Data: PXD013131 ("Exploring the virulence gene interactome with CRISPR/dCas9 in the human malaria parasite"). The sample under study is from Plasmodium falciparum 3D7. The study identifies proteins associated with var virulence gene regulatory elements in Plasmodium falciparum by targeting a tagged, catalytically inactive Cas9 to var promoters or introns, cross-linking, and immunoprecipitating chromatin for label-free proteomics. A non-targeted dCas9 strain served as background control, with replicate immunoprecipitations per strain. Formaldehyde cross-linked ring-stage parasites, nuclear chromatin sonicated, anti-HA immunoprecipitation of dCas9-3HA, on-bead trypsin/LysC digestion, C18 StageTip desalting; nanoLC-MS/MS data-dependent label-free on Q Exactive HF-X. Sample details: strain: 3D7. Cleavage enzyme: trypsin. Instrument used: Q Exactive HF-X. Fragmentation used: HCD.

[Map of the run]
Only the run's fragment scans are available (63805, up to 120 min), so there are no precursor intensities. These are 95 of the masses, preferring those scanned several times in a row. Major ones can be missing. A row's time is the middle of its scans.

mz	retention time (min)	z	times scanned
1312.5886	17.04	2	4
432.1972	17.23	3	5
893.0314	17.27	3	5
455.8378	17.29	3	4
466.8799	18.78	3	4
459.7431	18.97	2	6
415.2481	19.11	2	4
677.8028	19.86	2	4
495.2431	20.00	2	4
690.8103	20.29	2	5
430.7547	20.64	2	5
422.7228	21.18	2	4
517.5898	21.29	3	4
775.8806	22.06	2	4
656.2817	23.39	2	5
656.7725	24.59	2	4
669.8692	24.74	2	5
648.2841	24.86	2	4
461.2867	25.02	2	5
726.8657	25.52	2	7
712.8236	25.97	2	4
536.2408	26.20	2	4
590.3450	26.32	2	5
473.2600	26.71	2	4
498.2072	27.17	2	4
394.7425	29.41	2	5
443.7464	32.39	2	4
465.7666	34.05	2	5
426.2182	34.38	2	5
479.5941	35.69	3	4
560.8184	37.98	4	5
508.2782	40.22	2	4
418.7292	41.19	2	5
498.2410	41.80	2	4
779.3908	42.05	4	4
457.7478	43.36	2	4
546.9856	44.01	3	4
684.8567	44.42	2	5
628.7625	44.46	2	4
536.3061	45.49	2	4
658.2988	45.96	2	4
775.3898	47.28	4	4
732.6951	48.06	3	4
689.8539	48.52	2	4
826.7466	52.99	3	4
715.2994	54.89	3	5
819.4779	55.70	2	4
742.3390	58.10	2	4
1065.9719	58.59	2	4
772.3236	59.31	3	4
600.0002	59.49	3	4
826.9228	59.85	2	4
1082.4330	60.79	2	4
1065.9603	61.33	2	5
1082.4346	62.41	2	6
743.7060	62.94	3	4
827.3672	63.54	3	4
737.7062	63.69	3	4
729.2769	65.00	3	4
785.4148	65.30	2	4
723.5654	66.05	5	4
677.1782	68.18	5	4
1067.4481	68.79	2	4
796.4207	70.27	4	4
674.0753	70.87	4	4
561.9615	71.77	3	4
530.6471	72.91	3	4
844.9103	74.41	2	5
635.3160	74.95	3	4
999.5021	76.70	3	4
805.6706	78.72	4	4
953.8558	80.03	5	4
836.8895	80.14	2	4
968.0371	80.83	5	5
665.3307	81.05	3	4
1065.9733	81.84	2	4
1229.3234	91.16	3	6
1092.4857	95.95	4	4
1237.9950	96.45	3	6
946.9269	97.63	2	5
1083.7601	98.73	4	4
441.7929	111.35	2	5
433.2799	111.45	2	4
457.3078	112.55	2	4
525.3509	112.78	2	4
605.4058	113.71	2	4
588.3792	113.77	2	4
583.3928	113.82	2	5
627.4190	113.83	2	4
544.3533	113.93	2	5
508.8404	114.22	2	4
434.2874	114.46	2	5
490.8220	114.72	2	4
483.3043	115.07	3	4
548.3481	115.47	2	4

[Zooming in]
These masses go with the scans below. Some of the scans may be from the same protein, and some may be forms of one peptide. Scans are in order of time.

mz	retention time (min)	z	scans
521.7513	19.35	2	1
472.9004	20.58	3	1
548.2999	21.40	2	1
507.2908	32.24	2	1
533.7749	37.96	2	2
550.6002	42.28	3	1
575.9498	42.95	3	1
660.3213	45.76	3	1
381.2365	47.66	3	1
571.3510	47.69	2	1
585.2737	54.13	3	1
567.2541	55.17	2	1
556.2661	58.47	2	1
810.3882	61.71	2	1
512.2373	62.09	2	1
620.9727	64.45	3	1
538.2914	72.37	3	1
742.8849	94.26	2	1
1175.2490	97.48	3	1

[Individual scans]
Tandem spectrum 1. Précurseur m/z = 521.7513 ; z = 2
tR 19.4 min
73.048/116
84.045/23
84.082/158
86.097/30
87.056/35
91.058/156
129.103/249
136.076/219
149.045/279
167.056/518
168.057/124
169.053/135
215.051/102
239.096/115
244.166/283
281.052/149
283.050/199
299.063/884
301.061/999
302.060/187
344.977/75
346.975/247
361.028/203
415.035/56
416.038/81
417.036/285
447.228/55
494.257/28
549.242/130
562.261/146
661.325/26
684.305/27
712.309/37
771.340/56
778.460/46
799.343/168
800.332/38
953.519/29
Assigned peaks: imm(K-NH3) = 84.082 | imm(N) = 87.056 | y1-H2O = 129.103 | imm(Y) = 136.076 | y2 = 244.166 | y4 = 494.257 | b4 = 549.242 | b5 = 712.309 | a6 = 771.340 | b6 = 799.343
Peptide: YRNDYSPK
Probability correct: 0.40
Protein: Serine/arginine-rich splicing factor 4 (PF3D7_1022400, Q8IJI0), if the peptide is right

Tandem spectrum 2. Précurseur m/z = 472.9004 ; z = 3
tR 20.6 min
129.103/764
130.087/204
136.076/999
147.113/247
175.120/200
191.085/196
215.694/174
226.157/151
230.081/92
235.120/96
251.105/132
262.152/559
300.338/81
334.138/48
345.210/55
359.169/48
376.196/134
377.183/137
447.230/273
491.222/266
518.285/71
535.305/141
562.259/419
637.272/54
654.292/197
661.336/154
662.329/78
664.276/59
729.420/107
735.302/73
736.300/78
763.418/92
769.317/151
Assigned peaks: imm(Y) = 136.076 | y1 = 175.120 | b2 = 226.157 | internal-ND = 230.081 | internal-PH = 235.120 | y2 = 262.152 | b3-H2O = 345.210 | y3-H2O = 359.169 | y3 = 377.183 | y4 = 491.222 | b5-NH3 = 518.285 | b5 = 535.305 | y5-NH3 = 637.272 | y5 = 654.292 | b7 = 763.418 | y6 = 769.317
Peptide: KPHTAIDYNDSR
Probability correct: 0.99
Protein: protein disulfide-isomerase (PF3D7_1134100, Q8II23)

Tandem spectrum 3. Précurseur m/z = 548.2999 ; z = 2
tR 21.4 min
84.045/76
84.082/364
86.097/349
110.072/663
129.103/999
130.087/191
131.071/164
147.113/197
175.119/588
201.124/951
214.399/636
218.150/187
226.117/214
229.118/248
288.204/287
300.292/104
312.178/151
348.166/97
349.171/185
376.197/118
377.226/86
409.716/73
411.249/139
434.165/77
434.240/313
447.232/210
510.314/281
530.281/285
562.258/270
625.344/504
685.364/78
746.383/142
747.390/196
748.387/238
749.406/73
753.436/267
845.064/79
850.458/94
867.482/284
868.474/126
Assigned peaks: imm(K-NH3) = 84.082 | imm(L/I) = 86.097 | imm(H) = 110.072 | y1 = 175.119 | a2 = 201.124 | b2 = 229.118 | y2 = 312.178 | y6++ = 377.226 | y3 = 411.249 | y7++ = 434.240 | y4 = 510.314 | y5 = 625.344 | b6 = 685.364 | y6 = 753.436 | y7-NH3 = 850.458 | y7 = 867.482
Peptide: DINKDVVHR
Probability correct: 0.99
Protein: ABC transporter E family member 1, putative (PF3D7_1368200, Q8I6Z4)

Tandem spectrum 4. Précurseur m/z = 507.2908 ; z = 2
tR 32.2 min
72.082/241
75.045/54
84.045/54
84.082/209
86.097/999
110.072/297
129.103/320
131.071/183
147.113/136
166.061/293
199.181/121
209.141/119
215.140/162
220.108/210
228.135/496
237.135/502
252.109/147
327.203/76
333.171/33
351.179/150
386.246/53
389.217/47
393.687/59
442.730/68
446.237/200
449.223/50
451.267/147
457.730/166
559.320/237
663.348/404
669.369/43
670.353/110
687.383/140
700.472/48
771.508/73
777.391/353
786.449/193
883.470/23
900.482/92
Assigned peaks: imm(V) = 72.082 | imm(Q-NH3) = 84.045 | imm(K-NH3) = 84.082 | imm(L/I) = 86.097 | y1-H2O = 129.103 | y1 = 147.113 | b2 = 228.135 | b3 = 327.203 | y3 = 389.217 | y4 = 446.237 | y5 = 559.320 | y6-NH3 = 670.353 | y6 = 687.383 | y7 = 786.449 | y8-NH3 = 883.470
Peptide: INVQIGNQK
Probability correct: 0.99
Protein: Uncharacterized protein (PF3D7_1410700, Q8ILY8)

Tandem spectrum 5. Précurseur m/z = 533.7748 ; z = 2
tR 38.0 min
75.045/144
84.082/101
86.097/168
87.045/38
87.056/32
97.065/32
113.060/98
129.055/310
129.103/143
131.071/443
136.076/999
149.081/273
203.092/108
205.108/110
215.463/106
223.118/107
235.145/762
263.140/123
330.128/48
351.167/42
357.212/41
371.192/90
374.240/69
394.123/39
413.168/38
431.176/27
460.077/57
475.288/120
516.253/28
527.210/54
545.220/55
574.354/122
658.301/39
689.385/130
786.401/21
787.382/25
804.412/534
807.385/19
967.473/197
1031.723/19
Assigned peaks: imm(K-NH3) = 84.082 | imm(L/I) = 86.097 | imm(N) = 87.056 | y1-H2O = 129.103 | imm(Y) = 136.076 | a2 = 235.145 | b2 = 263.140 | internal-DDV = 330.128 | y3-NH3 = 357.212 | y3 = 374.240 | internal-YDD = 394.123 | internal-DDVT = 431.176 | y4 = 475.288 | y5 = 574.354 | y6 = 689.385 | y7-H2O = 786.401 | y7-NH3 = 787.382 | y7 = 804.412 | y8 = 967.473
Peptide: VYDDVTNIK
Probability correct: 0.99
Protein: Serine/arginine-rich splicing factor 4 (PF3D7_1022400, Q8IJI0)

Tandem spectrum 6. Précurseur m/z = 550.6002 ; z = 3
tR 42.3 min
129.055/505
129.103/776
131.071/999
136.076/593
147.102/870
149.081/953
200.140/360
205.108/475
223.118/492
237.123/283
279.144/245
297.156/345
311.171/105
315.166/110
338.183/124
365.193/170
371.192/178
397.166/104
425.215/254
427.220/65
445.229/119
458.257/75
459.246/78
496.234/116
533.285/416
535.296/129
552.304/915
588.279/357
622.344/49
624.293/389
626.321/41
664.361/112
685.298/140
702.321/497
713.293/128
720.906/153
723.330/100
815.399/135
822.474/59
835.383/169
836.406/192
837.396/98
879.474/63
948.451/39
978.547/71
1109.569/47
Assigned peaks: imm(Y) = 136.076 | a2 = 200.140 | y2 = 338.183 | b3 = 365.193 | internal-HMQ = 397.166 | y3 = 425.215 | b4 = 496.234 | y4 = 588.279 | b5 = 624.293 | y5-NH3 = 685.298 | y5 = 702.321 | y6 = 815.399 | b7 = 835.383
Peptide: NIHMQPNINYSYR
Probability correct: 0.99
Protein: Phospholipid scramblase (PLSCR, Q8IJH8)

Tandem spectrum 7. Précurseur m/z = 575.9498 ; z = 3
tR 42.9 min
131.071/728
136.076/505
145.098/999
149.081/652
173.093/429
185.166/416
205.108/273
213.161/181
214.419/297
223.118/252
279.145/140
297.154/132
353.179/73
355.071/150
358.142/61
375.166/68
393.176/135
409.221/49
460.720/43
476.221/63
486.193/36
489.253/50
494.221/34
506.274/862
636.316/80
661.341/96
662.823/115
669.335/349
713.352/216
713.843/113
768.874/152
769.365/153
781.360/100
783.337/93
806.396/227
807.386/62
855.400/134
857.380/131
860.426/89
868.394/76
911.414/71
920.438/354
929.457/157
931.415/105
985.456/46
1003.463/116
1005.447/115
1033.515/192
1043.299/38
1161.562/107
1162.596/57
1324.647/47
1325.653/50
Assigned peaks: imm(Y) = 136.076 | a2 = 145.098 | b2 = 173.093 | internal-QTY-H2O = 375.166 | internal-QTY = 393.176 | y3 = 409.221 | y7++ = 460.720 | y4-NH3 = 489.253 | y4 = 506.274 | y10++ = 662.823 | y5 = 669.335 | y11++ = 713.352 | y12-NH3++ = 768.874 | b7 = 806.396 | b8 = 920.438 | y8 = 1033.515 | y9 = 1161.562 | y10 = 1324.647 | y10 iso1 = 1325.653
Peptide: TAQTYQINHYPSFR
Probability correct: 0.99
Protein: protein disulfide-isomerase (PF3D7_1134100, Q8II23)

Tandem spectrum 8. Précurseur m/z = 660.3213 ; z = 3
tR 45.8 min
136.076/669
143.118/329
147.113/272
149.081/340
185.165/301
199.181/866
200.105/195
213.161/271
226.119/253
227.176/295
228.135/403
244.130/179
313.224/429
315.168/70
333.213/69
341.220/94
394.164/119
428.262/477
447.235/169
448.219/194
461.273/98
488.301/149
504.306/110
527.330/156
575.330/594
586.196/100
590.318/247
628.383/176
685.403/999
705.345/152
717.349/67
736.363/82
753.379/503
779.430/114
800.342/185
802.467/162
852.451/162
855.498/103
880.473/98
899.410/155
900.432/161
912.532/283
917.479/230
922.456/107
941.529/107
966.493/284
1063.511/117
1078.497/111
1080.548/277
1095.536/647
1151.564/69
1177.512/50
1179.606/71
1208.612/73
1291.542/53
Assigned peaks: imm(Y) = 136.076 | y1 = 147.113 | b2-H2O = 226.119 | b2 = 244.130 | internal-NLS = 315.168 | internal-TYE = 394.164 | y4 = 488.301 | y5 = 575.330 | y10++ = 590.318 | y12++ = 736.363 | b6 = 800.342 | y7 = 802.467 | b7 = 899.410 | y8 = 917.479 | y9-NH3 = 1063.511 | y9 = 1080.548 | b9 = 1177.512 | y10 = 1179.606 | b10 = 1291.542
Peptide: DKTYEYVYDNLSANRK
Probability correct: 0.99
Protein: Uncharacterized protein (PF3D7_1410700, Q8ILY8)

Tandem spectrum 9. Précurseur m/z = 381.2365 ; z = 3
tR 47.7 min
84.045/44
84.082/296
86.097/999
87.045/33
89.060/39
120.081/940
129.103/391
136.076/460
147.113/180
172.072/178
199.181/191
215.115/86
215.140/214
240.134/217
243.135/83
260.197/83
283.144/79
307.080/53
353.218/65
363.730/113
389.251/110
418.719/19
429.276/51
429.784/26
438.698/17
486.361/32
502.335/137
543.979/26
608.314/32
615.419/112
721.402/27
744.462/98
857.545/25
Assigned peaks: imm(E-H2O) = 84.045 | imm(K-NH3) = 84.082 | imm(L/I) = 86.097 | y1-H2O = 129.103 | y1 = 147.113 | b2 = 172.072 | y6-H2O++ = 363.730 | y3 = 389.251 | y7++ = 429.276 | y4 = 502.335 | y5 = 615.419 | y6 = 744.462 | y7 = 857.545
Peptide: GNILEIINKK
Probability correct: 0.99
Protein: ABC transporter E family member 1, putative (PF3D7_1368200, Q8I6Z4)

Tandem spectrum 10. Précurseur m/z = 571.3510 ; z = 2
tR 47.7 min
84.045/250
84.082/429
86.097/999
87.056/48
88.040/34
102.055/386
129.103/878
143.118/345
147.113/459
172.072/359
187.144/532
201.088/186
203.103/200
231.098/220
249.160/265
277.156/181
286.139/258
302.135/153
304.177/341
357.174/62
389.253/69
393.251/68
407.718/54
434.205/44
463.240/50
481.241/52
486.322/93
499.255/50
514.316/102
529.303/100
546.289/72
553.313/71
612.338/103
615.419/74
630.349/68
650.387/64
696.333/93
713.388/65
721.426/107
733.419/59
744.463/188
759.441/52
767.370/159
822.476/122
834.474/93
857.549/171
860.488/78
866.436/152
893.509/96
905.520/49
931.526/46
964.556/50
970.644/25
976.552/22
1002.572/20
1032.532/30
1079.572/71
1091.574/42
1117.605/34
Same neutral mass as scan 9, at another charge and at about the same time. The peaks in common include that scan's b2, y1, y3, y5, y6 and y7.
Assigned peaks: imm(E-H2O) = 84.045 | imm(K-NH3) = 84.082 | imm(L/I) = 86.097 | imm(N) = 87.056 | imm(E) = 102.055 | y1-H2O = 129.103 | y1 = 147.113 | b2 = 172.072 | y3 = 389.253 | y5 = 615.419 | y6 = 744.463 | y7 = 857.549
Peptide: GNILEIINKK
Probability correct: 0.99
Protein: ABC transporter E family member 1, putative (PF3D7_1368200, Q8I6Z4)

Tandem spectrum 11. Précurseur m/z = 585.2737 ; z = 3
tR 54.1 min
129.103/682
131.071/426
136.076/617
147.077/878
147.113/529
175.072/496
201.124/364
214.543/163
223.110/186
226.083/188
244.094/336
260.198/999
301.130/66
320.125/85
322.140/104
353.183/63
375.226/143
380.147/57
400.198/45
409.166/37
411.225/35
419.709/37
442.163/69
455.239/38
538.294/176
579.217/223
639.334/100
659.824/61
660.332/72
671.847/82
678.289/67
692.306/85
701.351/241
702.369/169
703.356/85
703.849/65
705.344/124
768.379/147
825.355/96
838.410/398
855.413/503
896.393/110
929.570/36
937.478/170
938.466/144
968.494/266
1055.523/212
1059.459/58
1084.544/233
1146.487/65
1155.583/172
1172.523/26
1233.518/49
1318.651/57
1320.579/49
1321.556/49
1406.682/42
Assigned peaks: y1-H2O = 129.103 | imm(Y) = 136.076 | a2 = 147.077 | y1 = 147.113 | b2 = 175.072 | b3-H2O = 244.094 | y2 = 260.198 | internal-HY = 301.130 | internal-SYA = 322.140 | y3 = 375.226 | internal-VHY = 400.198 | y6++ = 419.709 | internal-YYD = 442.163 | internal-AFVH = 455.239 | y4 = 538.294 | internal-HYYD = 579.217 | y10++ = 659.824 | y10++ iso1 = 660.332 | y5 = 701.351 | y6 = 838.410 | y7 = 937.478 | y8 = 1084.544 | y9 = 1155.583 | y10 = 1318.651
Peptide: SSSSSYAFVHYYDLK
Probability correct: 0.99
Protein: Serine/arginine-rich splicing factor 4 (PF3D7_1022400, Q8IJI0)

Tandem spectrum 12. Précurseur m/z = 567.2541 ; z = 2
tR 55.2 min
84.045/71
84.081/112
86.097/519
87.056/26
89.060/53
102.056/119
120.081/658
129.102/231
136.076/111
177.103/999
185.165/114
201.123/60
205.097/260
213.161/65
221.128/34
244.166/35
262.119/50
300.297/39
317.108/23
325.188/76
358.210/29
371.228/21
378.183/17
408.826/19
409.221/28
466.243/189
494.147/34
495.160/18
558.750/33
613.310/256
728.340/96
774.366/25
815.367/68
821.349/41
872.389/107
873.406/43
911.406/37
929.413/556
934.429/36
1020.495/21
Assigned peaks: imm(F) = 120.081 | a2 = 177.103 | b2 = 205.097 | b3 = 262.119 | internal-GGSD = 317.108 | y3 = 409.221 | y4 = 466.243 | y5 = 613.310 | y6 = 728.340 | y7 = 815.367 | y8 = 872.389 | y9-H2O = 911.406 | y9 = 929.413
Peptide: GFGGSDFGSFR
Probability correct: 0.99
Protein: FACT complex subunit SSRP1 (PF3D7_1441400, Q8IL56)

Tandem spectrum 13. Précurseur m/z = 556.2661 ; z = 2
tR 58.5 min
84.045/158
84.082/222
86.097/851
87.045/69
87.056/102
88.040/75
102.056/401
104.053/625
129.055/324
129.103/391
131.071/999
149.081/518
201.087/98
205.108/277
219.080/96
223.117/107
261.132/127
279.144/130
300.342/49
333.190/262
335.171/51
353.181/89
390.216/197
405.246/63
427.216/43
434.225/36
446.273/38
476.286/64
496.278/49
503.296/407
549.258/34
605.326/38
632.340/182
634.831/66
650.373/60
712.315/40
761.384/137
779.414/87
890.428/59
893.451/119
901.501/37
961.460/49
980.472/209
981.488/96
Assigned peaks: imm(E-H2O) = 84.045 | imm(K-NH3) = 84.082 | imm(L/I) = 86.097 | imm(N) = 87.056 | imm(E) = 102.056 | imm(M) = 104.053 | y1-H2O = 129.103 | b2 = 219.080 | y2 = 333.190 | y3 = 390.216 | y4 = 503.296 | y5 = 650.373 | y6-H2O = 761.384 | y6 = 779.414 | y7 = 893.451 | y8 = 980.472
Peptide: MSNEFLGWK
Probability correct: 0.99
Protein: FACT complex subunit SSRP1 (PF3D7_1441400, Q8IL56)

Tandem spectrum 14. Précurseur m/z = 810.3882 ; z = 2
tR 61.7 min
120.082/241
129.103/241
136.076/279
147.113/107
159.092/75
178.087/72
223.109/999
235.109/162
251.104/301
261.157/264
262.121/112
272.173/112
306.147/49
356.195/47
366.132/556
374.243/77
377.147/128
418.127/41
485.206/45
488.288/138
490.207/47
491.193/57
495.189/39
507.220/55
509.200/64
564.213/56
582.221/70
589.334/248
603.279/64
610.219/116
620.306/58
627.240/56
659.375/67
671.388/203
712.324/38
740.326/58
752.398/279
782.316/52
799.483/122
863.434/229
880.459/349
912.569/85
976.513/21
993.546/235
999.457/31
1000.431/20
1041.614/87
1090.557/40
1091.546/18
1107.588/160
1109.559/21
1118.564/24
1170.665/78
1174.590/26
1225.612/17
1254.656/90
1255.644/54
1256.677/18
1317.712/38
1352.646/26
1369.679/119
Assigned peaks: imm(F) = 120.082 | y1-H2O = 129.103 | imm(Y) = 136.076 | y1 = 147.113 | a2 = 223.109 | b2 = 251.104 | y2 = 261.157 | internal-FN = 262.121 | internal-NIQ = 356.195 | b3 = 366.132 | y3 = 374.243 | internal-DFN = 377.147 | y4 = 488.288 | b4-H2O = 495.189 | internal-QYTN = 507.220 | y5 = 589.334 | b5-NH3 = 610.219 | b5 = 627.240 | b6 = 740.326 | y6 = 752.398 | y7-NH3 = 863.434 | y7 = 880.459 | y8-NH3 = 976.513 | y8 = 993.546 | y9-NH3 = 1090.557 | y9 = 1107.588 | y10 = 1254.656 | y11-NH3 = 1352.646 | y11 = 1369.679
Peptide: SYDFNIQYTNINK
Probability correct: 0.99
Protein: FACT complex subunit SSRP1 (PF3D7_1441400, Q8IL56)

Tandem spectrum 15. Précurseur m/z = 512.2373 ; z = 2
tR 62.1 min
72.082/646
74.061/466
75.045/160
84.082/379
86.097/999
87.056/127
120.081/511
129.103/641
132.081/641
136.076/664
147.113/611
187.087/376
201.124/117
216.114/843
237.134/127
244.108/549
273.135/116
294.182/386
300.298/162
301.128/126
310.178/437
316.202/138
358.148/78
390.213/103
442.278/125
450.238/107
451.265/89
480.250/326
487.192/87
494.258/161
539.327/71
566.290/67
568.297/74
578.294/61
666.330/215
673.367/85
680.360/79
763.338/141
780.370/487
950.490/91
Assigned peaks: imm(K-NH3) = 84.082 | imm(N) = 87.056 | imm(F) = 120.081 | y1-H2O = 129.103 | y1 = 147.113 | a2 = 216.114 | b2 = 244.108 | y2 = 294.182 | b3 = 358.148 | y4 = 480.250 | internal-NWGE = 487.192 | y5 = 666.330 | y6-NH3 = 763.338 | y6 = 780.370
Peptide: GWNWGEFK
Probability correct: 0.99
Protein: FACT complex subunit SSRP1 (PF3D7_1441400, Q8IL56)

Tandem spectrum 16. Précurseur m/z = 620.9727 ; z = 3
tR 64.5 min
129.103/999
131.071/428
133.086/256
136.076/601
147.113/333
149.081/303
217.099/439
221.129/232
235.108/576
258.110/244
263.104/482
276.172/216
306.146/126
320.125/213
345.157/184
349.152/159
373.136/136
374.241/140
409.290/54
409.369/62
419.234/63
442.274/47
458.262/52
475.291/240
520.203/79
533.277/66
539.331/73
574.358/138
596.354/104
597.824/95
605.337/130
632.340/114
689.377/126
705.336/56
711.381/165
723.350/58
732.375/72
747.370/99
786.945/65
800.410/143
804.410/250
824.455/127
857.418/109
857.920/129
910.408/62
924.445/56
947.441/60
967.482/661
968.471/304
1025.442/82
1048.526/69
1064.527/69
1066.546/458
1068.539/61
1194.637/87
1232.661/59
Against scan 5, this peptide measures about 794.36 Da heavier. Shared peaks include that scan's y3, y4, y5, y6, y7 and y8.
Assigned peaks: y1-H2O = 129.103 | imm(Y) = 136.076 | y1 = 147.113 | a2 = 235.108 | internal-GAE = 258.110 | b2 = 263.104 | internal-FK = 276.172 | b3 = 320.125 | internal-DGAE = 373.136 | y3 = 374.241 | y4-NH3 = 458.262 | y4 = 475.291 | b5 = 520.203 | y5 = 574.358 | y10++ = 597.824 | y6 = 689.377 | y7 = 804.410 | y15++ = 857.418 | y15++ iso1 = 857.920 | y8 = 967.482 | y9-H2O = 1048.526 | y9 = 1066.546 | y10 = 1194.637
Peptide: FDGAEFKVYDDVTNIK
Probability correct: 0.99
Protein: Serine/arginine-rich splicing factor 4 (PF3D7_1022400, Q8IJI0)

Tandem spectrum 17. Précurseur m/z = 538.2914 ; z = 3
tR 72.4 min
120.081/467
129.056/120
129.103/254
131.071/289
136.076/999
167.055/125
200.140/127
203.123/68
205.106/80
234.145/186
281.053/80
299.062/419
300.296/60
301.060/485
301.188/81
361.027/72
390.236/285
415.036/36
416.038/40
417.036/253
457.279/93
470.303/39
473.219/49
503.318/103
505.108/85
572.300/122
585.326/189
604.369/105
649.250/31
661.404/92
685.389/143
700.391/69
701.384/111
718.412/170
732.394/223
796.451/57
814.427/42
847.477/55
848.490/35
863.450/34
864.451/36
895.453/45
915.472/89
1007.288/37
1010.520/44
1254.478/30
Assigned peaks: imm(F) = 120.081 | y1-H2O = 129.103 | imm(Y) = 136.076 | y2 = 234.145 | y4 = 390.236 | b4 = 470.303 | y5 = 503.318 | b5 = 585.326 | y6 = 604.369 | y7-NH3 = 701.384 | y7 = 718.412 | b6 = 732.394 | y8-NH3 = 864.451 | b7 = 895.453
Peptide: KDLLDFYNTLGVSK
Probability correct: 0.99
Protein: Uncharacterized protein (PF3D7_1410700, Q8ILY8)

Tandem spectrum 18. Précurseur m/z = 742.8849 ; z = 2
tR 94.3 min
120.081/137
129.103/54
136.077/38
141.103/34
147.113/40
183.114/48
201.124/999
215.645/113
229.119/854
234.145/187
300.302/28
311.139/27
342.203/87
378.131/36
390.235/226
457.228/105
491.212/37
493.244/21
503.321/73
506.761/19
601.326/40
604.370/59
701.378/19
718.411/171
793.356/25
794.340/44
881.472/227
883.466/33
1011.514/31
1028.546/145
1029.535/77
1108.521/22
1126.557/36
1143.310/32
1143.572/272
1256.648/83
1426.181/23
Against scan 17, the neutral mass is about 128.10 Da lighter. The peaks in common include that scan's y2, y4, y5, y6 and y7. Moved by the same mass: that scan's b4 to 342.203 (b3 here), b5 to 457.228 (b4 here).
Assigned peaks: imm(F) = 120.081 | y1-H2O = 129.103 | imm(Y) = 136.077 | y1 = 147.113 | a2 = 201.124 | b2 = 229.119 | y2 = 234.145 | internal-FY = 311.139 | b3 = 342.203 | y4 = 390.235 | b4 = 457.228 | y5 = 503.321 | y6 = 604.370 | y7-NH3 = 701.378 | y7 = 718.411 | y8 = 881.472 | y9-NH3 = 1011.514 | y9 = 1028.546 | y10-NH3 = 1126.557 | y10 = 1143.572 | y11 = 1256.648
Peptide: DLLDFYNTLGVSK
Probability correct: 0.99
Protein: Uncharacterized protein (PF3D7_1410700, Q8ILY8)

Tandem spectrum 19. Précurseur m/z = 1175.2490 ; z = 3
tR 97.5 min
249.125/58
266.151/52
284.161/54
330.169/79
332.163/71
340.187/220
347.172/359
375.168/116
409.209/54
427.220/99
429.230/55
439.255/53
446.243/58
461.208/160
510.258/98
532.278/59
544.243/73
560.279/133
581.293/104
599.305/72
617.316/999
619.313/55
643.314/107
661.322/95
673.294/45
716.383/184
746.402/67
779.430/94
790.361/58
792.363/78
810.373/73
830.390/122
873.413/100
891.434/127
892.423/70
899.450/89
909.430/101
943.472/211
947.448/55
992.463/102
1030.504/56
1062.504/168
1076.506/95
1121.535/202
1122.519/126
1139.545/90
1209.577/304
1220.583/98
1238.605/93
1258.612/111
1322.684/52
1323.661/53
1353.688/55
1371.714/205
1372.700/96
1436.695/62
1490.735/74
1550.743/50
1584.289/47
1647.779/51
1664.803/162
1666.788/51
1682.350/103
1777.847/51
Assigned peaks: internal-PNY = 375.168 | internal-ISID = 429.230 | internal-IDIP = 439.255 | y7 = 746.402 | b8 = 830.390 | b9 = 943.472 | b10 = 1030.504 | y10 = 1062.504 | y19++ = 1076.506 | y11 = 1209.577 | y22-NH3++ = 1238.605 | b12 = 1258.612 | b13-H2O = 1353.688 | b13 = 1371.714 | y13 = 1436.695 | y14 = 1550.743 | y15-NH3 = 1647.779 | y15 = 1664.803 | y16 = 1777.847
Peptide: DGSLDDKVISIDIPNYINNNIFSNDSVENAVK selected as M+1
Probability correct: 0.90
Protein: ATP-dependent protease ATPase subunit ClpY (PF3D7_0907400, Q8I377)

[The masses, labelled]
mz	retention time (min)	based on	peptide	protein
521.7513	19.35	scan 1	YRNDYSPK (only a guess)	Serine/arginine-rich splicing factor 4 (Q8IJI0), if the peptide is right
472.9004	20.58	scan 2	KPHTAIDYNDSR	protein disulfide-isomerase (Q8II23)
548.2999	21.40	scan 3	DINKDVVHR	ABC transporter E family member 1, putative (Q8I6Z4)
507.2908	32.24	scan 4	INVQIGNQK	Uncharacterized protein (Q8ILY8)
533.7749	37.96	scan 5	VYDDVTNIK	Serine/arginine-rich splicing factor 4 (Q8IJI0)
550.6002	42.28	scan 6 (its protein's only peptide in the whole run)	NIHMQPNINYSYR	PLSCR (rests on one peptide)
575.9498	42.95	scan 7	TAQTYQINHYPSFR	protein disulfide-isomerase (Q8II23)
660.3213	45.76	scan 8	DKTYEYVYDNLSANRK	Uncharacterized protein (Q8ILY8)
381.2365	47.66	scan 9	GNILEIINKK	ABC transporter E family member 1, putative (Q8I6Z4)
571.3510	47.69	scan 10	GNILEIINKK	ABC transporter E family member 1, putative (Q8I6Z4)
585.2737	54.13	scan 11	SSSSSYAFVHYYDLK	Serine/arginine-rich splicing factor 4 (Q8IJI0)
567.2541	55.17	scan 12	GFGGSDFGSFR	FACT complex subunit SSRP1 (Q8IL56)
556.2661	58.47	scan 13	MSNEFLGWK	FACT complex subunit SSRP1 (Q8IL56)
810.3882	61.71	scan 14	SYDFNIQYTNINK	FACT complex subunit SSRP1 (Q8IL56)
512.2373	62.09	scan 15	GWNWGEFK	FACT complex subunit SSRP1 (Q8IL56)
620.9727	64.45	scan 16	FDGAEFKVYDDVTNIK	Serine/arginine-rich splicing factor 4 (Q8IJI0)
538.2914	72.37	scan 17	KDLLDFYNTLGVSK	Uncharacterized protein (Q8ILY8)
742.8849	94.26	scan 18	DLLDFYNTLGVSK	Uncharacterized protein (Q8ILY8)
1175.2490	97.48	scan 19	DGSLDDKVISIDIPNYINNNIFSNDSVENAVK selected as M+1	ATP-dependent protease ATPase subunit ClpY (Q8I377)

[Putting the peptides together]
- Scans 2 and 7: 2 peptides of protein disulfide-isomerase (PF3D7_1134100, Q8II23). These scans cover residues 231-244 and 252-263 of its 423 residues.
- Scans 3, 9 and 10: 2 peptides of ABC transporter E family member 1, putative (PF3D7_1368200, Q8I6Z4). These scans cover residues 92-100 and 196-205 of its 619 residues.
- Scans 4, 8, 17 and 18: 4 peptides of Uncharacterized protein (PF3D7_1410700, Q8ILY8). These scans cover residues 20-28, 38-51 and 268-283 of its 334 residues.
- Scans 5, 11 and 16: 3 peptides of Serine/arginine-rich splicing factor 4 (PF3D7_1022400, Q8IJI0). These scans cover residues 48-62 and 163-178 of its 538 residues. Scan 1 may belong here too.
- Scans 12, 13, 14 and 15: 4 peptides of FACT complex subunit SSRP1 (PF3D7_1441400, Q8IL56). These scans cover residues 21-40, 117-124 and 244-256 of its 506 residues.